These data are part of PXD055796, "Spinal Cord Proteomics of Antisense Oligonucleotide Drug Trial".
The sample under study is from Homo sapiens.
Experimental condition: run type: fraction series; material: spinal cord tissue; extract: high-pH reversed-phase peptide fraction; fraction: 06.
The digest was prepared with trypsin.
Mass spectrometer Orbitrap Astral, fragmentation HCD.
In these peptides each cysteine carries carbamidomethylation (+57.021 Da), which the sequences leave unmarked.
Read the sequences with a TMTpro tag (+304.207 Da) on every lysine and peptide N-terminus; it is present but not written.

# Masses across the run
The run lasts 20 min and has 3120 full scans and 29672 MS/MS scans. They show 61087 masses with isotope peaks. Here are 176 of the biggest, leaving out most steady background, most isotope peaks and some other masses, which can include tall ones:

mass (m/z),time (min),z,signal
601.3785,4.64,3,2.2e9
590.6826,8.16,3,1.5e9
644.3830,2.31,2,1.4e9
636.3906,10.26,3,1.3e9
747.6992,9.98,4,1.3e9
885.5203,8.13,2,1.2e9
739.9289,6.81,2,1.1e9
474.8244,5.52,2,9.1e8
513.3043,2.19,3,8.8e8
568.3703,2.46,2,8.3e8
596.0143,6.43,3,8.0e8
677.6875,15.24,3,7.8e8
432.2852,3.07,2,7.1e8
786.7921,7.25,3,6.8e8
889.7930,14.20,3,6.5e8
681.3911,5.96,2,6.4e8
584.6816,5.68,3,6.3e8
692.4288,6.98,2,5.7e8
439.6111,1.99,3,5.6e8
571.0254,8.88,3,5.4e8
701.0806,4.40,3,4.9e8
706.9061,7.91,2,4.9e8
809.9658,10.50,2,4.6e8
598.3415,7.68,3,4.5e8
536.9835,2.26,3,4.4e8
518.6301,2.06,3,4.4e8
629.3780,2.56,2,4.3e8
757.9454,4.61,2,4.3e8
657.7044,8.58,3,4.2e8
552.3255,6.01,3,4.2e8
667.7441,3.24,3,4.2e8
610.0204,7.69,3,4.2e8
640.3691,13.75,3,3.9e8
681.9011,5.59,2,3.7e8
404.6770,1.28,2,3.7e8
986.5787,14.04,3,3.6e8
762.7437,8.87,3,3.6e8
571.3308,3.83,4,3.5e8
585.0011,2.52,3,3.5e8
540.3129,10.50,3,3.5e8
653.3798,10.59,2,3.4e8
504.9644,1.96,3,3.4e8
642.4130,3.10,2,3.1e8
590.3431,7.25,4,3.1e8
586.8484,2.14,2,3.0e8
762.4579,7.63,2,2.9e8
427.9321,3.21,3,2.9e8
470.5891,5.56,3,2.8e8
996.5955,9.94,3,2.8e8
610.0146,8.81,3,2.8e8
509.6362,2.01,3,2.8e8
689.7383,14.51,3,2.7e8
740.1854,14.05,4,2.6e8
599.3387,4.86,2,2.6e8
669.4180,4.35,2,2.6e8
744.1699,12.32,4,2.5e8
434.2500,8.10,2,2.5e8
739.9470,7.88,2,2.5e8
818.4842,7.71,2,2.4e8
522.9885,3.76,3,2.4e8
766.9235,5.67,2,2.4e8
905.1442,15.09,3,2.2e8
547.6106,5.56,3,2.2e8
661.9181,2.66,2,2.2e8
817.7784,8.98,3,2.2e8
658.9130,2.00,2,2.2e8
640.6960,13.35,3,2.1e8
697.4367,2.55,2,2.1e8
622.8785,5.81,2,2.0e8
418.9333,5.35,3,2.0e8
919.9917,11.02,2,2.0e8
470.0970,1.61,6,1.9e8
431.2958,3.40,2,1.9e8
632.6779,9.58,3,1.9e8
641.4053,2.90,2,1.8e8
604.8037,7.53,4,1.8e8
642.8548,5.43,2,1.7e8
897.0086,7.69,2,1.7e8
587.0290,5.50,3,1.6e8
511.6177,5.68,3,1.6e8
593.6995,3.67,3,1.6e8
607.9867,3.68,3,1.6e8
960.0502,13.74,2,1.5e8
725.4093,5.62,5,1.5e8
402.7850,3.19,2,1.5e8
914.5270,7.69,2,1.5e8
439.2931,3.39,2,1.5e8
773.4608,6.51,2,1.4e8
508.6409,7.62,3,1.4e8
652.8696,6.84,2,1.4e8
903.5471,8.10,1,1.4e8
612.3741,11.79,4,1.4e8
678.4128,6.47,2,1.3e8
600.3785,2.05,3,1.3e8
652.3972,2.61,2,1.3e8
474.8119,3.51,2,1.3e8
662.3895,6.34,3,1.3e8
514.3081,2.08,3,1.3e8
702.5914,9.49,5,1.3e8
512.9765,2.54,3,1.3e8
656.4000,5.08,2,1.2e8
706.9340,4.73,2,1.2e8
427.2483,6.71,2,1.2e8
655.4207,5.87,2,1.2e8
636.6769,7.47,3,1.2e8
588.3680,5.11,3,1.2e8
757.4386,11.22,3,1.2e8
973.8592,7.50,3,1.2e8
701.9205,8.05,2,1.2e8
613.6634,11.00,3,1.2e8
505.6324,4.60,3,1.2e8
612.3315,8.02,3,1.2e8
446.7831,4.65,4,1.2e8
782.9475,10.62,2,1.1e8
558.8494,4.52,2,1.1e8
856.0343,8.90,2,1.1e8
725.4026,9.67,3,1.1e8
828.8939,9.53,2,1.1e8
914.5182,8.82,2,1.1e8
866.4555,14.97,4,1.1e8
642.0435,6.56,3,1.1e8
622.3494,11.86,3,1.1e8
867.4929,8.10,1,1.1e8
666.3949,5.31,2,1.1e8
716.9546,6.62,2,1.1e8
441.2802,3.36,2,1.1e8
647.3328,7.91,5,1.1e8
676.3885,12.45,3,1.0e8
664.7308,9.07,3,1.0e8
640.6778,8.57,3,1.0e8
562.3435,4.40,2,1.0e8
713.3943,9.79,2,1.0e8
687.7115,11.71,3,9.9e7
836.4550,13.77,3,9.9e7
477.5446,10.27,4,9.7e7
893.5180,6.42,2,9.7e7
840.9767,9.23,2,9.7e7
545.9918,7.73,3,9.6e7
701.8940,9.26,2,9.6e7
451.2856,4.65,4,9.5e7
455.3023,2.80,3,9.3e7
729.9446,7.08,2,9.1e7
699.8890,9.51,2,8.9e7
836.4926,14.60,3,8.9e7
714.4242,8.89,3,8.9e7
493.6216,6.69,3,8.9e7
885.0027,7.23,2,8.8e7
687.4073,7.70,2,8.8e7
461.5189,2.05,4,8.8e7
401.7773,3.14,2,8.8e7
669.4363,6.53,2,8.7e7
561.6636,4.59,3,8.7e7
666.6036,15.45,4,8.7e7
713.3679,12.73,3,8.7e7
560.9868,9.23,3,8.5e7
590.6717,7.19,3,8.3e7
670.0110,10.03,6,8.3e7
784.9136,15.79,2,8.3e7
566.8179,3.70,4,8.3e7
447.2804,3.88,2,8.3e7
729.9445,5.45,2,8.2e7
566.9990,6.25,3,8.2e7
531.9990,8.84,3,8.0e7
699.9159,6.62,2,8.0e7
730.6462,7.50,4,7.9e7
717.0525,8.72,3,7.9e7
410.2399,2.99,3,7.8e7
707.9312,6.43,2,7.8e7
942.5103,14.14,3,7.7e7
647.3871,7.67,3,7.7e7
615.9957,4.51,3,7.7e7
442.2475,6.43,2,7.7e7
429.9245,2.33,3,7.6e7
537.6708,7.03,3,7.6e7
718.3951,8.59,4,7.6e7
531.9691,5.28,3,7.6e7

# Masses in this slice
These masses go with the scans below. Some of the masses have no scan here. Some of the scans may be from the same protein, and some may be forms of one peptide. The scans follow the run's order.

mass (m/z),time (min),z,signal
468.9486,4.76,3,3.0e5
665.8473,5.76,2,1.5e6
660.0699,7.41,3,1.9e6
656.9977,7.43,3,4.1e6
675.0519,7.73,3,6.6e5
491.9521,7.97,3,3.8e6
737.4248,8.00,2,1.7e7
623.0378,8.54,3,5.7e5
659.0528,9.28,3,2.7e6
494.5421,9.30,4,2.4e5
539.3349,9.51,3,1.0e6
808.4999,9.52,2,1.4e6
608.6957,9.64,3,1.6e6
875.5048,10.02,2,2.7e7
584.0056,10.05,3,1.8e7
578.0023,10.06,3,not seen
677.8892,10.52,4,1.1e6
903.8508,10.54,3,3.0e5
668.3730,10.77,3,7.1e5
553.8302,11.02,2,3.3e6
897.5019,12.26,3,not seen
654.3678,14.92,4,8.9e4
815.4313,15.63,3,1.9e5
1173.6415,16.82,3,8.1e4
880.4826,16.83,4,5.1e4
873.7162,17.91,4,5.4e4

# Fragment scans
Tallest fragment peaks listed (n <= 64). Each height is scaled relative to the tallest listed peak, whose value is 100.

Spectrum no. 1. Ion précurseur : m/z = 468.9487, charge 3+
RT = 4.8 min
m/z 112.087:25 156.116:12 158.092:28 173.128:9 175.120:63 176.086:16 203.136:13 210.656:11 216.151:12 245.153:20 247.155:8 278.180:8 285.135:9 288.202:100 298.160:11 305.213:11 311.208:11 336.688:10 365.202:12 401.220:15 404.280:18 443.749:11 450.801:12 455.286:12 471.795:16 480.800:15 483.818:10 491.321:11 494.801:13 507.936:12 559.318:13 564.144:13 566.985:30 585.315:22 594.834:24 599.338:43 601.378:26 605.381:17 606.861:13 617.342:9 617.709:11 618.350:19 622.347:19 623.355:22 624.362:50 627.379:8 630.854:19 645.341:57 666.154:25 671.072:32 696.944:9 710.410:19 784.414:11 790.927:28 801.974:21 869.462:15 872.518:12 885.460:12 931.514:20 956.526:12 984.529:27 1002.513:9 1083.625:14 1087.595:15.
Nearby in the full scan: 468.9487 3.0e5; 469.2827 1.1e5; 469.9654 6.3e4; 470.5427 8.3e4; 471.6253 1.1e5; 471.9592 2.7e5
Peak identities:
  175.120 y1
  288.202 y2
  645.341 y5
  401.220 y6²⁺
  404.280 b1
  491.321 b2
  494.801 b6²⁺
  559.318 b7²⁺
  158.092 y1-NH3
  784.414 y6-NH3
  984.529 y8-NH3
  606.861 b8-H2O²⁺
  112.087 immonium R-NH3
  305.213 cleaved tag
Peptide: VSIRPMELR
P(correct): 99%

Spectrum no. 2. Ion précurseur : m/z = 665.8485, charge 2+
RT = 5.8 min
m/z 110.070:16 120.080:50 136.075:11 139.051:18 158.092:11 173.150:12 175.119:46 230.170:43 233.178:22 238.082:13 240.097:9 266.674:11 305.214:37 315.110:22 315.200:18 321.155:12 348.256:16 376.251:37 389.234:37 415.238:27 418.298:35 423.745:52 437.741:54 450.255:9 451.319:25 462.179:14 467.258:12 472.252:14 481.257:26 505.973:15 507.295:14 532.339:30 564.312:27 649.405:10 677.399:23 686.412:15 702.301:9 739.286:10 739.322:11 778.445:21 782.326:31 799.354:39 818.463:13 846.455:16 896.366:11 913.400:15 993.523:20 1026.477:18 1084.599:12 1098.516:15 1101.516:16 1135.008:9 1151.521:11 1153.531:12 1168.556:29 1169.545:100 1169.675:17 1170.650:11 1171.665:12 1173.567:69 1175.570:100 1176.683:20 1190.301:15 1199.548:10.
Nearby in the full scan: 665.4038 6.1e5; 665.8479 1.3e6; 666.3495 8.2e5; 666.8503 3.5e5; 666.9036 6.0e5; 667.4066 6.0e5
Peak identities:
  175.119 y1
  702.301 y5
  799.354 y6
  913.400 y7
  418.298 b1
  532.339 b2
  686.412 b4
  846.455 b5
  993.523 b6
  158.092 y1-NH3
  321.155 y2-NH3
  782.326 y6-NH3
  896.366 y7-NH3
  315.110 internal PGC
  462.179 internal PGCF
  120.080 immonium F
  136.075 immonium Y
  305.214 cleaved tag
Peptide: LNPGCFYR
P(correct): 99%

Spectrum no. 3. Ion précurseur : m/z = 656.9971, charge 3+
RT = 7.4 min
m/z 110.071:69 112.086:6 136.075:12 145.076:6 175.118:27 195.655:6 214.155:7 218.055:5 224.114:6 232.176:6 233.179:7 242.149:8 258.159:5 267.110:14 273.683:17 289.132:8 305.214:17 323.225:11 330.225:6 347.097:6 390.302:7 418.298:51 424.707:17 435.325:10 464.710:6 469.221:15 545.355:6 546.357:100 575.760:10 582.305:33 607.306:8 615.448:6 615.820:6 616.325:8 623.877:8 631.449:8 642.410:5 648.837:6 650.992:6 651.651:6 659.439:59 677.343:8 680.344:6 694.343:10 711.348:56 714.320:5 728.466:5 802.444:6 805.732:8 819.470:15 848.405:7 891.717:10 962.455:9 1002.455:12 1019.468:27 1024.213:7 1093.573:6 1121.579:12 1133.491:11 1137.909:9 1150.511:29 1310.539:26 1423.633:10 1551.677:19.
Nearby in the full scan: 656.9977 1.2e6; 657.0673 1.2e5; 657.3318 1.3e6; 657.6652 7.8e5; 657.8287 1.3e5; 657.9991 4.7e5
Peak identities:
  175.118 y1
  469.221 y3
  582.305 y4
  711.348 y5
  848.405 y6
  424.707 y6²⁺
  962.455 y7
  1019.468 y8
  1150.511 y9
  575.760 y9²⁺
  1310.539 y10
  1423.633 y11
  1551.677 y12
  418.298 b1
  546.357 b2
  659.439 b3
  819.470 b4
  1121.579 b7
  694.343 b9²⁺
  289.132 y2-NH3
  1133.491 y9-NH3
  642.410 b3-NH3
  802.444 b4-NH3
  390.302 a1
  631.449 a3
  1093.573 a7
  650.992 prec-H2O³⁺
  214.155 internal QL-CO
  242.149 internal QL
  267.110 internal HE
  110.071 immonium H
  112.086 immonium R-NH3
  136.075 immonium Y
  305.214 cleaved tag
Peptide: LQLCMGNHELYMR
P(correct): 99%

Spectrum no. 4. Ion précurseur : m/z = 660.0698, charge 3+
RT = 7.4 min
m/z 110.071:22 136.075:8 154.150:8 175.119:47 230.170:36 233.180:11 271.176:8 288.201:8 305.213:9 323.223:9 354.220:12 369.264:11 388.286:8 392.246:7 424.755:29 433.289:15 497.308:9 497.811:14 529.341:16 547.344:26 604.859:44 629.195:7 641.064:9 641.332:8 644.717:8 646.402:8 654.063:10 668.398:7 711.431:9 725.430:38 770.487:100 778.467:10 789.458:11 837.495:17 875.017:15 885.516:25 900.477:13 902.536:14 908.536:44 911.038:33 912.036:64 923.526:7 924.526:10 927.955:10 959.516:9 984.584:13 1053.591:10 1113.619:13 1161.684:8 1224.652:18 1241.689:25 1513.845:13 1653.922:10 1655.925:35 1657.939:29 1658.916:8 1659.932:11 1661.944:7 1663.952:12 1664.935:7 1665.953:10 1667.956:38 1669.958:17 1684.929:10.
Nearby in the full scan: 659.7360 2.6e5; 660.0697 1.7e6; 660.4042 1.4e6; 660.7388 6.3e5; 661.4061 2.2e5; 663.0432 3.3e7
Peak identities:
  175.119 y1
  288.201 y2
  529.341 y4
  770.487 y6
  885.516 y7
  984.584 y8
  1113.619 y9
  1241.689 y10
  369.264 b1²⁺
  433.289 b2²⁺
  497.811 b3²⁺
  547.344 b4²⁺
  604.859 b5²⁺
  725.430 b7²⁺
  789.458 b8²⁺
  902.536 b10²⁺
  271.176 y2-NH3
  1224.652 y10-NH3
  837.495 b9-NH3²⁺
  654.063 prec-H2O³⁺
  305.213 cleaved tag
Peptide: KQEVDLQQLIR
P(correct): 99%

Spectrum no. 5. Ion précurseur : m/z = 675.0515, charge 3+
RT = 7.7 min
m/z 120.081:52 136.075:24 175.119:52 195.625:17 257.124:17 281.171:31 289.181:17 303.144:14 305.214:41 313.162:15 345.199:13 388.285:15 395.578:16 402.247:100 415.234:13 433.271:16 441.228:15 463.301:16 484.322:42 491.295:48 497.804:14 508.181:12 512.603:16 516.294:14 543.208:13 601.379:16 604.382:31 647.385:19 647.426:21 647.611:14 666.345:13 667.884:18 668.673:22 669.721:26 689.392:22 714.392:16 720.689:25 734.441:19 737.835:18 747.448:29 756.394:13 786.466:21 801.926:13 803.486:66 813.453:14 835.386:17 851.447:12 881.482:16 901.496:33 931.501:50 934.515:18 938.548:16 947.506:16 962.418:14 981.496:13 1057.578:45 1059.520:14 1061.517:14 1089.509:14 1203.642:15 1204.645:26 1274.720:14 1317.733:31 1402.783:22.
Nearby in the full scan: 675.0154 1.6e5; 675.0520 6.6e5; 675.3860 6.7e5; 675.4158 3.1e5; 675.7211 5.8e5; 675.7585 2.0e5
Peak identities:
  175.119 y1
  484.322 y4
  803.486 y6
  402.247 y6²⁺
  667.884 y11²⁺
  433.271 b1
  689.392 b3
  786.466 y6-NH3
  1057.578 y9-NH3
  1204.645 y10-NH3
  1317.733 y11-NH3
  516.294 internal YRPV
  120.081 immonium F
  136.075 immonium Y
  305.214 cleaved tag
Peptide: QQQLFGVDYRPVLR
P(correct): 90%

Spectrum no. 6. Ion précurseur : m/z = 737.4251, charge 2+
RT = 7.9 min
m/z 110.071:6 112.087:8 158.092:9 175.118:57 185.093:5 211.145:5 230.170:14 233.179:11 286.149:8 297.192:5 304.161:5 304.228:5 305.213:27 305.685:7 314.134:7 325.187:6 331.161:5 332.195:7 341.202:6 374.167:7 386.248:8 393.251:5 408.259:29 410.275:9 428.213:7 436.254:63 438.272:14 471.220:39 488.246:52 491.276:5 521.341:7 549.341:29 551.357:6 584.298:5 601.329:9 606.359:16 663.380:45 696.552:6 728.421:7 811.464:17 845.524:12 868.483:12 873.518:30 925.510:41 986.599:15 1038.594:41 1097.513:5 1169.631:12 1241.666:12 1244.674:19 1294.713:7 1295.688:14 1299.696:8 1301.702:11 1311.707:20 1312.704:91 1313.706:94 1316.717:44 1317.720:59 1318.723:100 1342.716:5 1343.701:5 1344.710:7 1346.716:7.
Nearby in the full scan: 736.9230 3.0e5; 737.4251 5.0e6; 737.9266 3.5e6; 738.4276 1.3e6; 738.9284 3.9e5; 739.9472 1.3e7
Peak identities:
  175.118 y1
  304.161 y2
  488.246 y4
  601.329 y5
  811.464 y7
  868.483 y8
  925.510 y9
  1038.594 y10
  436.254 b1
  549.341 b2
  606.359 b3
  663.380 b4
  873.518 b6
  986.599 b7
  158.092 y1-NH3
  286.149 y2-H2O
  374.167 y3-NH3
  471.220 y4-NH3
  584.298 y5-NH3
  408.259 a1
  521.341 a2
  845.524 a6
  728.421 prec-H2O²⁺
  185.093 internal PS
  211.145 internal PI
  314.134 internal PSE
  325.187 internal IGGP
  112.087 immonium R-NH3
  305.213 cleaved tag
Peptide: MIGGPILPSER
P(correct): 99%

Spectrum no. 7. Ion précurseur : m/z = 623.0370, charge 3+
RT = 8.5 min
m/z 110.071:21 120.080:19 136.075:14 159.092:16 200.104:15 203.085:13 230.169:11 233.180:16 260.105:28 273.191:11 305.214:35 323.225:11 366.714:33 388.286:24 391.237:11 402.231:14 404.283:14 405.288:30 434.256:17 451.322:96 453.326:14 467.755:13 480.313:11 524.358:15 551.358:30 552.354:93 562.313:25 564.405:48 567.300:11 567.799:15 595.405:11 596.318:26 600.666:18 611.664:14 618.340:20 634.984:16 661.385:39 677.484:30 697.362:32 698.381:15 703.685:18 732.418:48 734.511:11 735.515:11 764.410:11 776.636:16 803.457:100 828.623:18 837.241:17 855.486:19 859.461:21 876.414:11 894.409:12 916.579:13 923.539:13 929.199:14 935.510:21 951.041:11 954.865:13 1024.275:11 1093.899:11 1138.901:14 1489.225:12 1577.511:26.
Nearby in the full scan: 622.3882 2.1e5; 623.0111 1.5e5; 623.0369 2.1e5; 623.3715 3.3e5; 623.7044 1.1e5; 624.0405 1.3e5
Peak identities:
  451.322 y1
  564.405 y2
  677.484 y3
  734.511 y4
  434.256 b1
  562.313 b2
  661.385 b3
  732.418 b4
  803.457 b5
  916.579 y6-NH3
  305.214 cleaved tag
Peptide: EQVAAMQAGLLK
P(correct): 99%

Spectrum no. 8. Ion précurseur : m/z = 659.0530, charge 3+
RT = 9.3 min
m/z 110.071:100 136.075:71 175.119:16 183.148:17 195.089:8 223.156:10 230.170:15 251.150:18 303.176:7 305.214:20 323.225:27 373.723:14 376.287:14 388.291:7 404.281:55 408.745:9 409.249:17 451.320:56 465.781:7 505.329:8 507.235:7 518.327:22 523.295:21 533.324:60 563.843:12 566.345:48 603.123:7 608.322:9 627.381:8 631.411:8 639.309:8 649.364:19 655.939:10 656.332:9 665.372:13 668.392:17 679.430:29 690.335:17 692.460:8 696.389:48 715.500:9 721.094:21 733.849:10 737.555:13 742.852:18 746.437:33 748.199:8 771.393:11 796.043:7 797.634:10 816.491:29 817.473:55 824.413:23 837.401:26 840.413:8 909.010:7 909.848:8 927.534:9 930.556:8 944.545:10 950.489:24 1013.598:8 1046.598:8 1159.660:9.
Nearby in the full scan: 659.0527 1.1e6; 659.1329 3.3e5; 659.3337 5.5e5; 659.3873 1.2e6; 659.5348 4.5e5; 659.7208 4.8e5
Peak identities:
  451.320 y1
  566.345 y2
  679.430 y3
  816.491 y4
  408.745 y4²⁺
  944.545 y5
  523.295 y6²⁺
  404.281 b1
  518.327 b2
  631.411 b3
  746.437 b4
  817.473 b5
  930.556 b6
  1159.660 b8
  927.534 y5-NH3
  1013.598 b7-H2O
  376.287 a1
  223.156 internal HL-CO
  251.150 internal HL
  110.071 immonium H
  305.214 cleaved tag
Peptide: VNLDALTQHLDK
P(correct): 99%

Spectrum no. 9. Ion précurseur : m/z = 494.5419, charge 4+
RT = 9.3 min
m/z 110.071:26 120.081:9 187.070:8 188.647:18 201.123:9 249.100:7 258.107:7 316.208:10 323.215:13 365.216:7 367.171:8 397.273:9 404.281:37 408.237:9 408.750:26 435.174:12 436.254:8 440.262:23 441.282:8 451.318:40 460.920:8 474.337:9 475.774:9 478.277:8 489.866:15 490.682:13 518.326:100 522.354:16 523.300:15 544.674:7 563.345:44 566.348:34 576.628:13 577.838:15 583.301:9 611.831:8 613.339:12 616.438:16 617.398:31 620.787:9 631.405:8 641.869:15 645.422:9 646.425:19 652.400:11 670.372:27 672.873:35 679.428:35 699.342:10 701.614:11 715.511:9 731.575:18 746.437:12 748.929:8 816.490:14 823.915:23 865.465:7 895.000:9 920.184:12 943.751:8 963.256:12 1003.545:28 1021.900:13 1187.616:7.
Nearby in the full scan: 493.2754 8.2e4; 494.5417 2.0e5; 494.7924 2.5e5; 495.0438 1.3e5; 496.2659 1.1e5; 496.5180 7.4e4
Same neutral mass as scan 8, at another charge and at about the same time. Recurring here: scan 8's b3, b4, y1, y2, y3, y4, y4²⁺ and y6²⁺.
Peak identities:
  451.318 y1
  566.348 y2
  679.428 y3
  816.490 y4
  408.750 y4²⁺
  523.300 y6²⁺
  672.873 y9²⁺
  404.281 b1
  518.326 b2
  631.405 b3
  746.437 b4
  367.171 internal TQH
  110.071 immonium H
Peptide: VNLDALTQHLDK
P(correct): 99%

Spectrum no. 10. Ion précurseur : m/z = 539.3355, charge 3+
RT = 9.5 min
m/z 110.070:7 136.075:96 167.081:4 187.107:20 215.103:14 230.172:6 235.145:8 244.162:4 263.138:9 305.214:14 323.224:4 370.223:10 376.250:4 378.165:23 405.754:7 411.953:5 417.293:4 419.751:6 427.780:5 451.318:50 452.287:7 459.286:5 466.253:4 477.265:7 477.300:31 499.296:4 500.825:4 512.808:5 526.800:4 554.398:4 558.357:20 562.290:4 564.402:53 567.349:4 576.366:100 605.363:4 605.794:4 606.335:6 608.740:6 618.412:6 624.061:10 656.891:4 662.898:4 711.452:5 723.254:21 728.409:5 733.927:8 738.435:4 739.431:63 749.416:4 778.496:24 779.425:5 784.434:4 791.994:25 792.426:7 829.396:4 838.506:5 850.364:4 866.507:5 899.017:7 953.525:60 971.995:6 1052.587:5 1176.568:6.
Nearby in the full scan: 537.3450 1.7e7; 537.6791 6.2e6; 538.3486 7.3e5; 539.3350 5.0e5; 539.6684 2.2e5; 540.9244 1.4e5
Peak identities:
  451.318 y1
  564.402 y2
  778.496 y4
  376.250 b1
  477.300 b2
  576.366 b3
  739.431 b4
  838.506 b5
  953.525 b6
  1052.587 b7
  459.286 b2-H2O
  558.357 b3-H2O
  187.107 internal VD-CO
  215.103 internal VD
  235.145 internal VY-CO
  263.138 internal VY
  378.165 internal YVD
  136.075 immonium Y
  305.214 cleaved tag
Peptide: ATVYVDVLK
P(correct): 99%

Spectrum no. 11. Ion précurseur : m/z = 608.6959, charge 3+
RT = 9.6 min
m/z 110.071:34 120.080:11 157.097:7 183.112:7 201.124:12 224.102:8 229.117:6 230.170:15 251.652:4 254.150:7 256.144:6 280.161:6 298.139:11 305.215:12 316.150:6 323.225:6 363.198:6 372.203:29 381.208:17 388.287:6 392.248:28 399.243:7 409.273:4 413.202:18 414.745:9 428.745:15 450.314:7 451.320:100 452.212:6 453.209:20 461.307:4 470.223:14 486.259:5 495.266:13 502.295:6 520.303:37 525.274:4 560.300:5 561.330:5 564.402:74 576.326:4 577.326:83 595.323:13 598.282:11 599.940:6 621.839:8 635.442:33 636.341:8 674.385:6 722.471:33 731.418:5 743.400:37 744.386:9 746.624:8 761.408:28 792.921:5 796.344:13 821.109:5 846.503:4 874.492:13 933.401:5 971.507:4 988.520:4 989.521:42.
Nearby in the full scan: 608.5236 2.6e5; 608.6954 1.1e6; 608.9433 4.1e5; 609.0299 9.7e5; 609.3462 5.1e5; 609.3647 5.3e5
Peak identities:
  451.320 y1
  564.402 y2
  635.442 y3
  722.471 y4
  392.248 b1
  520.303 b2
  577.326 b3
  674.385 b4
  761.408 b5
  874.492 b6
  989.521 b7
  409.273 y5-H2O²⁺
  502.295 b2-H2O
  560.300 b3-NH3
  743.400 b5-H2O
  744.386 b5-NH3
  971.507 b7-H2O
  846.503 a6
  183.112 internal SL-H2O
  201.124 internal SL
  229.117 internal LD
  298.139 internal SLD-H2O
  316.150 internal SLD
  413.202 internal PSLD
  305.215 cleaved tag
Peptide: SQGPSLDLSALK
P(correct): 99%

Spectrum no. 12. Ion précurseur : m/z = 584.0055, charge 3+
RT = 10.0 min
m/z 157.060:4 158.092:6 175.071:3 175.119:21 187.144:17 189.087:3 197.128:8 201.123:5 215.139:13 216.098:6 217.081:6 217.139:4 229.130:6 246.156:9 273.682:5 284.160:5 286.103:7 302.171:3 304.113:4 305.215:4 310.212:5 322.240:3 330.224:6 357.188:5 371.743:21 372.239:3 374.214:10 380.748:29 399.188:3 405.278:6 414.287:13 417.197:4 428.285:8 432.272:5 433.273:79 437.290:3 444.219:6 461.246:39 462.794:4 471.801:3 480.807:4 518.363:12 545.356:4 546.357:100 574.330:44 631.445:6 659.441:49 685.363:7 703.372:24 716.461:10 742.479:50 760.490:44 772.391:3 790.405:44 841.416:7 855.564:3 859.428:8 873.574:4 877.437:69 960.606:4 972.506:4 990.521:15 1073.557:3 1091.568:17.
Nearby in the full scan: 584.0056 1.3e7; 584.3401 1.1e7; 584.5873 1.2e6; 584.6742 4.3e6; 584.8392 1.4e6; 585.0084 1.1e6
Peak identities:
  175.119 y1
  246.156 y2
  374.214 y3
  461.246 y4
  574.330 y5
  703.372 y6
  790.405 y7
  877.437 y8
  990.521 y9
  1091.568 y10
  433.273 b1
  546.357 b2
  659.441 b3
  760.490 b4
  873.574 b5
  960.606 b6
  158.092 y1-NH3
  229.130 y2-NH3
  357.188 y3-NH3
  444.219 y4-NH3
  685.363 y6-H2O
  772.391 y7-H2O
  859.428 y8-H2O
  972.506 y9-H2O
  1073.557 y10-H2O
  742.479 b4-H2O
  855.564 b5-H2O
  405.278 a1
  518.363 a2
  631.445 a3
  157.060 internal SS-H2O
  175.071 internal SS
  187.144 internal LT-CO
  189.087 internal SE-CO
  197.128 internal LT-H2O
  201.123 internal LS
  215.139 internal LT
  216.098 internal SQ
  217.081 internal SE
  284.160 internal TLS-H2O
  286.103 internal SSE-H2O
  302.171 internal TLS
  304.113 internal SSE
  417.197 internal LSSE
  305.215 cleaved tag
Peptide: QLLTLSSELSQAR
P(correct): 99%

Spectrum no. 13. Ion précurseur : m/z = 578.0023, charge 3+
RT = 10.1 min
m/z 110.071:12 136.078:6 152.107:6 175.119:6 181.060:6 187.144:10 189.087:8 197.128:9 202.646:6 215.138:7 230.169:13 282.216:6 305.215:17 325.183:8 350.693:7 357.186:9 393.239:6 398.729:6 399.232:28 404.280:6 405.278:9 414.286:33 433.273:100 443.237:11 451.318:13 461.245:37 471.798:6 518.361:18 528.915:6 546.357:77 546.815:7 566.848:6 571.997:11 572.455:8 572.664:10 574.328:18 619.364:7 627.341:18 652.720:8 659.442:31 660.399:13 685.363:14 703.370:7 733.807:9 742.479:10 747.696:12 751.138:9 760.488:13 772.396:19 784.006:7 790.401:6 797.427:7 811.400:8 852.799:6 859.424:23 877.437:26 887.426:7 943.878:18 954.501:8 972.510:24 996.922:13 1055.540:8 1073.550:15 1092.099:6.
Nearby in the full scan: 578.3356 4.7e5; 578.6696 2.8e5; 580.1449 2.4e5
Peak identities:
  175.119 y1
  461.245 y4
  574.328 y5
  703.370 y6
  790.401 y7
  859.424 y8
  972.510 y9
  1073.550 y10
  433.273 b1
  546.357 b2
  659.442 b3
  760.488 b4
  357.186 y3-NH3
  443.237 y4-H2O
  685.363 y6-H2O
  772.396 y7-H2O
  954.501 y9-H2O
  1055.540 y10-H2O
  742.479 b4-H2O
  405.278 a1
  518.361 a2
  571.997 prec-H2O³⁺
  187.144 internal LT-CO
  197.128 internal LT-H2O
  215.138 internal LT
  305.215 cleaved tag
Peptide: QLLTLS[Dehydrated]SELSQAR
P(correct): 50%
Competing matches: QLLTLSS[Dehydrated]ELSQAR (25%); QLLTLSSE[Dehydrated]LSQAR (10%); another sequence or form (15%)

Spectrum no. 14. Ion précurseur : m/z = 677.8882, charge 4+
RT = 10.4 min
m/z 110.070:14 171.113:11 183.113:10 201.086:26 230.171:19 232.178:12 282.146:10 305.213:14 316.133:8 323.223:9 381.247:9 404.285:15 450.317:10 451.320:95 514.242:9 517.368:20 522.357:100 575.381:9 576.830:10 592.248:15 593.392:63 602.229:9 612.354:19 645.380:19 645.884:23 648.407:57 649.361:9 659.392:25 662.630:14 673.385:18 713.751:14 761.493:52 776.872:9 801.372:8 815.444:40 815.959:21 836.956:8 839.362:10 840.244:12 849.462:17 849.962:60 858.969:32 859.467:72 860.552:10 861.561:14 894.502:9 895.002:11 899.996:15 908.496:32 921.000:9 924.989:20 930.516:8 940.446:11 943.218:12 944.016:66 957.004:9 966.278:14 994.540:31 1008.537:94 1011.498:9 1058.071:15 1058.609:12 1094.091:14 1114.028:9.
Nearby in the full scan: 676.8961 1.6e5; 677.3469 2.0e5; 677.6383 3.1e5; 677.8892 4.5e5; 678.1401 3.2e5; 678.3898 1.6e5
Peak identities:
  451.320 y1
  522.357 y2
  593.392 y3
  404.285 b1
  517.368 b2
  648.407 b3
  761.493 b4
  860.552 b5
  645.380 b9²⁺
  815.444 b12²⁺
  858.969 b13²⁺
  908.496 b14²⁺
  944.016 b15²⁺
  1008.537 b16²⁺
  1058.071 b17²⁺
  575.381 y3-H2O
  1058.609 b7-H2O
  849.962 b13-H2O²⁺
  899.996 b14-NH3²⁺
  673.385 prec-NH3⁴⁺
  171.113 internal VA
  201.086 internal AE
  305.213 cleaved tag
  645.884 b9²⁺ iso1
  859.467 b13²⁺ iso1
  861.561 b5 iso1
Peptide: VIMIVTDGRPQDSVAEVAAK as its M+1 isotope
P(correct): 99%

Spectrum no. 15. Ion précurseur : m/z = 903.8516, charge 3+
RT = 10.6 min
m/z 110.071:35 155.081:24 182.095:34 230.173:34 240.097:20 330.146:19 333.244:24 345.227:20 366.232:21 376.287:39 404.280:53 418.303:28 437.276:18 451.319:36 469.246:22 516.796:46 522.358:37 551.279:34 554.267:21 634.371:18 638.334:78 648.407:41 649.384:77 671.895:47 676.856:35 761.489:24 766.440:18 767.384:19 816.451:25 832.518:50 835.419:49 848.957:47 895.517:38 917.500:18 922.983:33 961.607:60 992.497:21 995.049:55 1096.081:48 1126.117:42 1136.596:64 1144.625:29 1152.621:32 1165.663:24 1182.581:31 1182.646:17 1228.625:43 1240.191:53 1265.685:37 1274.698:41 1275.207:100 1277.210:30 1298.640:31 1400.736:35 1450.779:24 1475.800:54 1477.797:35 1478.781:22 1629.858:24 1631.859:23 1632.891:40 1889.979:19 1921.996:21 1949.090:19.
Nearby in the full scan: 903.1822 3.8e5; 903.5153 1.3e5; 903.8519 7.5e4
Peak identities:
  451.319 y1
  522.358 y2
  816.451 y13²⁺
  1096.081 y18²⁺
  1152.621 y19²⁺
  404.280 b1
  648.407 b3
  761.489 b4
  961.607 b6
  376.287 a1
Peptide: VIMIVTDGRPQDSVAEVAAK as its M+2 isotope
P(correct): 70%
Competing matches: another sequence or form (30%)

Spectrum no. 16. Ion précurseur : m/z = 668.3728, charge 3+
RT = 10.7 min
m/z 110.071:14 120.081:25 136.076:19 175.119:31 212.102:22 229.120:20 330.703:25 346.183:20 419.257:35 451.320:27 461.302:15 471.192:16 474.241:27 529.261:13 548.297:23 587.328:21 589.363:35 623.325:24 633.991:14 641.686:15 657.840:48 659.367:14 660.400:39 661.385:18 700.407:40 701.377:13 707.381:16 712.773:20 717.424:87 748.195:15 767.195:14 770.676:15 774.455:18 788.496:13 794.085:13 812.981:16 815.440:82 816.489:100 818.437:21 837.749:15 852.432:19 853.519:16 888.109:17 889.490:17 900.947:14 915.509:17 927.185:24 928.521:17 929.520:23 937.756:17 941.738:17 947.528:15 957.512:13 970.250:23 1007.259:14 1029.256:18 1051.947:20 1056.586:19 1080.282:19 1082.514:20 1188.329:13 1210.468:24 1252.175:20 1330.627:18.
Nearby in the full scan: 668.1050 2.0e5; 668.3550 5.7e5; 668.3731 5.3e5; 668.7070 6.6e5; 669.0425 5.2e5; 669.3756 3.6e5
Peak identities:
  175.119 y1
  346.183 y3
  474.241 y4
  587.328 y5
  700.407 y6
  815.440 y7
  928.521 y8
  1056.586 y9
  419.257 b1
  589.363 b3
  660.400 b4
  717.424 b5
  816.489 b6
  947.528 b7
  929.520 b7-H2O
  788.496 a6
Peptide: NIGAGVMQIDIIQGNR
P(correct): 99%

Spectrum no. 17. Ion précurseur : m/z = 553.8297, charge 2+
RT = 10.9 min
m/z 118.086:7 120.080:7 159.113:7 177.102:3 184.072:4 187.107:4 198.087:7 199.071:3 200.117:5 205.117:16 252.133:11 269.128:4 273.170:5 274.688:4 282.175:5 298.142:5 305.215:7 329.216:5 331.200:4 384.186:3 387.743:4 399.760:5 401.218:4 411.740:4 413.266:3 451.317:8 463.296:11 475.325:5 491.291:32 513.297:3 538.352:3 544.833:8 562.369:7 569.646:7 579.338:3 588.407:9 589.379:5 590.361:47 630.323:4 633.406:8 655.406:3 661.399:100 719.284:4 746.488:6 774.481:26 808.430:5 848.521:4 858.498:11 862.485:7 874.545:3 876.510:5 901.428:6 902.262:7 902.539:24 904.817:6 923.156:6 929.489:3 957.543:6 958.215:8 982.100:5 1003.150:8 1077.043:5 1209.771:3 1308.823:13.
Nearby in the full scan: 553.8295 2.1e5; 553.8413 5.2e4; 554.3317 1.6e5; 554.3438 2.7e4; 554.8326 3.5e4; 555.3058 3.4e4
Peak identities: none
Peptide: no reliable match

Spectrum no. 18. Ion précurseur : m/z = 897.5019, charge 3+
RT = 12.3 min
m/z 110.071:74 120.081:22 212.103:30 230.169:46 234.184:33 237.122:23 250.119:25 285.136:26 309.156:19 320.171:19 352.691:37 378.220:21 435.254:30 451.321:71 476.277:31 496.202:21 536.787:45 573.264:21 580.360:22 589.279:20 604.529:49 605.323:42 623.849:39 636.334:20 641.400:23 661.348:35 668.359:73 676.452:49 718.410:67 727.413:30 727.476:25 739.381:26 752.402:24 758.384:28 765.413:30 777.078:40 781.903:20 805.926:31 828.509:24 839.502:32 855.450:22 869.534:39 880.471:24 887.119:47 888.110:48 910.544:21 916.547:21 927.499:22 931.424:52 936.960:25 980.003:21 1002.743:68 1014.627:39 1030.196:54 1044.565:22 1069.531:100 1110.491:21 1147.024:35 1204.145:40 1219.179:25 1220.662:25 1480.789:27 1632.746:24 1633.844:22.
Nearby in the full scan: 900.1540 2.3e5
Peak identities:
  451.321 y1
  727.476 y3
  828.509 y4
  1014.627 y6
  476.277 b2
  605.323 b3
  718.410 b4
  1044.565 b7
Peptide: GNEIPQTIAPSTYVSTYLK
P(correct): 90%

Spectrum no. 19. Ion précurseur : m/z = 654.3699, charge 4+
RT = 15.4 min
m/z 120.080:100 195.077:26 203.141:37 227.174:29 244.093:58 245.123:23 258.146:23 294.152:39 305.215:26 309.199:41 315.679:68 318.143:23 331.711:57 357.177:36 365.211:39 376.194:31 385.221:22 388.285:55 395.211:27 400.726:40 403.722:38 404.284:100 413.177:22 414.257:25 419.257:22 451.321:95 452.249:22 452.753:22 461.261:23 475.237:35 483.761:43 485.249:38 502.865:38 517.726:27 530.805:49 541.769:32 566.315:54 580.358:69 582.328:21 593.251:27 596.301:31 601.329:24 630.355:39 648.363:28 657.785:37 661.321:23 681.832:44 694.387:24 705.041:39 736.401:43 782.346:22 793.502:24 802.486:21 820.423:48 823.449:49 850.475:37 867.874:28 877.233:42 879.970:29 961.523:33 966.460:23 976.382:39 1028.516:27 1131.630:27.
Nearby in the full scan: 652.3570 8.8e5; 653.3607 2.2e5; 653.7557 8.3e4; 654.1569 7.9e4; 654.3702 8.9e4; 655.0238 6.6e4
Peak identities:
  451.321 y1
  580.358 y2
  823.449 y4
  419.257 b1
  648.363 b3
  961.523 b6
  1131.630 b8
  630.355 b3-H2O
  357.177 internal LQD
  120.080 immonium F
  305.215 cleaved tag
Peptide: NQTVVDVAVLTSFLQDEK
P(correct): 90%

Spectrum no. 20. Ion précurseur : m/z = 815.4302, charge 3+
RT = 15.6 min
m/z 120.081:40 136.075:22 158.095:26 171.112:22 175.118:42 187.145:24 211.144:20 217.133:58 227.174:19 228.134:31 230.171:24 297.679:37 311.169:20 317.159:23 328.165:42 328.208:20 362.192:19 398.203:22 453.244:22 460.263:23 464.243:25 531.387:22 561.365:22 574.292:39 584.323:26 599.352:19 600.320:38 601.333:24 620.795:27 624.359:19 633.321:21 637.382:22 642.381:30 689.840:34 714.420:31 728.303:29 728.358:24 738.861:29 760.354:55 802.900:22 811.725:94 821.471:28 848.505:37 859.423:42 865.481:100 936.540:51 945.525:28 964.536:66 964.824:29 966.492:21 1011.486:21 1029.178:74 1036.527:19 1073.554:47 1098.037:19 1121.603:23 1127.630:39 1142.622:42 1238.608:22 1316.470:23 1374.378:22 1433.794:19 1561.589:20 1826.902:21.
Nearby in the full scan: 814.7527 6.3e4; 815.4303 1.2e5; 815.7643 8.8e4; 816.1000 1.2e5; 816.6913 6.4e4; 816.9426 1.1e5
Peak identities:
  175.118 y1
  574.292 y5
  760.354 y7
  859.423 y8
  1073.554 y10
  964.536 b6
  936.540 a6
  120.081 immonium F
  136.075 immonium Y
Peptide: NGFLEVYPFTLVADVNADR
P(correct): 90%

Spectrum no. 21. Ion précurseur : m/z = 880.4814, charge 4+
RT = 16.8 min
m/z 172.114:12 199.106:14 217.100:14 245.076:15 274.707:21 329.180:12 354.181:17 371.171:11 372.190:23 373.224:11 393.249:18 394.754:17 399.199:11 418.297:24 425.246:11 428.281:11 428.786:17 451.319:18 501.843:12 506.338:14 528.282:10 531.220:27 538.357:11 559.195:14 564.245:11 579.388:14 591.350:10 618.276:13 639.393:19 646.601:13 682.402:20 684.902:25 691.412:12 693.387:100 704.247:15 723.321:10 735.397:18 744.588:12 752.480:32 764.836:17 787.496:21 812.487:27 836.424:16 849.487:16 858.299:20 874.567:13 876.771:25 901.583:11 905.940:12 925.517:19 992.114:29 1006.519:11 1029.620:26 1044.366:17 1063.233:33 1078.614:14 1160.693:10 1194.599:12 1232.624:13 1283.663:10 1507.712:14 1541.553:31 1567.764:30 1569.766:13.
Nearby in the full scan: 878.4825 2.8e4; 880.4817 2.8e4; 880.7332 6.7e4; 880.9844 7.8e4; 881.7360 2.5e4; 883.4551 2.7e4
Peak identities:
  451.319 y1
  639.393 y3
  752.480 y4
  1567.764 y10
  418.297 b1
  787.496 b4
  1029.620 b6
Peptide: ILQQIEEPLALASGALPDWCEQLTSK
P(correct): 90%

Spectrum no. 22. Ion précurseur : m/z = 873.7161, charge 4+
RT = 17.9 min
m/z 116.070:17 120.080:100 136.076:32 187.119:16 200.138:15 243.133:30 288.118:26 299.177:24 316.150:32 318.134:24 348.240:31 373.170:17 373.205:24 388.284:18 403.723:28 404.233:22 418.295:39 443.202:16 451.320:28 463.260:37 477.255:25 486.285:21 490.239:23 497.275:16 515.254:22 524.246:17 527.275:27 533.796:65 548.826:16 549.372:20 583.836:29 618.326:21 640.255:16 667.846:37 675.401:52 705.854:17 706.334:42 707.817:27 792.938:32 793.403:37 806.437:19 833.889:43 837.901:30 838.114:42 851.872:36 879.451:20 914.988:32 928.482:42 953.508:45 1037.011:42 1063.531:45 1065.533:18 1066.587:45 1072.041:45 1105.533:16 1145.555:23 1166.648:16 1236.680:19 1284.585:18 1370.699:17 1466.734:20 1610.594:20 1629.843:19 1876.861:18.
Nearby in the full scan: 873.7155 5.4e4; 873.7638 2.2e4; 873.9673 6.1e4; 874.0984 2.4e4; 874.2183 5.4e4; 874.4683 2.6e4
Peak identities:
  451.320 y1
  527.275 y6²⁺
  1166.648 y7
  928.482 y14²⁺
  1072.041 y17²⁺
  418.295 b1
  675.401 b3
  806.437 b4
  953.508 b5
  1066.587 b6
  1236.680 b8
  1466.734 y10-NH3
  1063.531 y17-NH3²⁺
  288.118 internal ADT
  316.150 internal DTV
  373.205 internal TVAT
  120.080 immonium F
Peptide: LEQMFLVALADTVATTSTELDESRDK
P(correct): 90%

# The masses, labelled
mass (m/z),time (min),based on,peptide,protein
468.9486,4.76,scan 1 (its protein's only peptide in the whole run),VSIRPMELR,NBEAL2 (rests on one peptide)
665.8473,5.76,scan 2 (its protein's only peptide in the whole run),LNPGCFYR,FNDC3A (rests on one peptide)
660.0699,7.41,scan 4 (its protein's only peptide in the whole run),KQEVDLQQLIR,GSDME (rests on one peptide)
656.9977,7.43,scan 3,LQLCMGNHELYMR,EZR
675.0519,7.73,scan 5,QQQLFGVDYRPVLR,HECTD3
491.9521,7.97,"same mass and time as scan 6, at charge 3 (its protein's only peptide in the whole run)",MIGGPILPSER,ALDH7A1 (rests on one peptide)
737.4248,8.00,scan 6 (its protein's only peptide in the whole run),MIGGPILPSER,ALDH7A1 (rests on one peptide)
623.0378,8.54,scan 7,EQVAAMQAGLLK,HECTD3
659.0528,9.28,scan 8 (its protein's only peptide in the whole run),VNLDALTQHLDK,ABHD11 (rests on one peptide)
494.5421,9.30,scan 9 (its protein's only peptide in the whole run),VNLDALTQHLDK,ABHD11 (rests on one peptide)
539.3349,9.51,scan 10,ATVYVDVLK,APOA1
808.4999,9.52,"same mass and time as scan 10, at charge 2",ATVYVDVLK,APOA1
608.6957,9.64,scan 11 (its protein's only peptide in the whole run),SQGPSLDLSALK,FMNL1 (rests on one peptide)
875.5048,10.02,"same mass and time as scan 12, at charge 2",QLLTLSSELSQAR,EZR
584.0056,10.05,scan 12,QLLTLSSELSQAR,EZR
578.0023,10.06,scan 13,QLLTLS[Dehydrated]SELSQAR (only a guess),"EZR, if the peptide is right"
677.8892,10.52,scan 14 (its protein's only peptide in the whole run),VIMIVTDGRPQDSVAEVAAK as its M+1 isotope,MATN2 (rests on one peptide)
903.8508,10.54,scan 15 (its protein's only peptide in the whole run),VIMIVTDGRPQDSVAEVAAK as its M+2 isotope (uncertain),"MATN2, if the peptide is right (rests on one peptide)"
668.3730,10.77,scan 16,NIGAGVMQIDIIQGNR,DMXL2
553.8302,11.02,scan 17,no label,-
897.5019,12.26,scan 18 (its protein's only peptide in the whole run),GNEIPQTIAPSTYVSTYLK,PPP1R12B (rests on one peptide)
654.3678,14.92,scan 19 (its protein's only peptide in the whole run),NQTVVDVAVLTSFLQDEK,ABCA1 (rests on one peptide)
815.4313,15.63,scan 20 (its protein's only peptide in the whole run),NGFLEVYPFTLVADVNADR,IFI16 (rests on one peptide)
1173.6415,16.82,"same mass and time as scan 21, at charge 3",ILQQIEEPLALASGALPDWCEQLTSK,HECTD1
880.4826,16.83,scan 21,ILQQIEEPLALASGALPDWCEQLTSK,HECTD1
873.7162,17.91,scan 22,LEQMFLVALADTVATTSTELDESRDK,DMXL2

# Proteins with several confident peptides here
- Scans 3 and 12: 2 peptides of Ezrin (EZR, P15311). These scans cover residues 281-293 and 530-542 of its 586 residues. Scan 13 may belong here too.
- Scans 5 and 7: 2 peptides of E3 ubiquitin-protein ligase HECTD3 (HECTD3, Q5T447). These scans cover residues 164-177 and 713-724 of its 861 residues.
- Scans 16 and 22: 2 peptides of DmX-like protein 2 (DMXL2, Q8TDJ6). These scans cover residues 1529-1554 and 2992-3007 of its 3036 residues.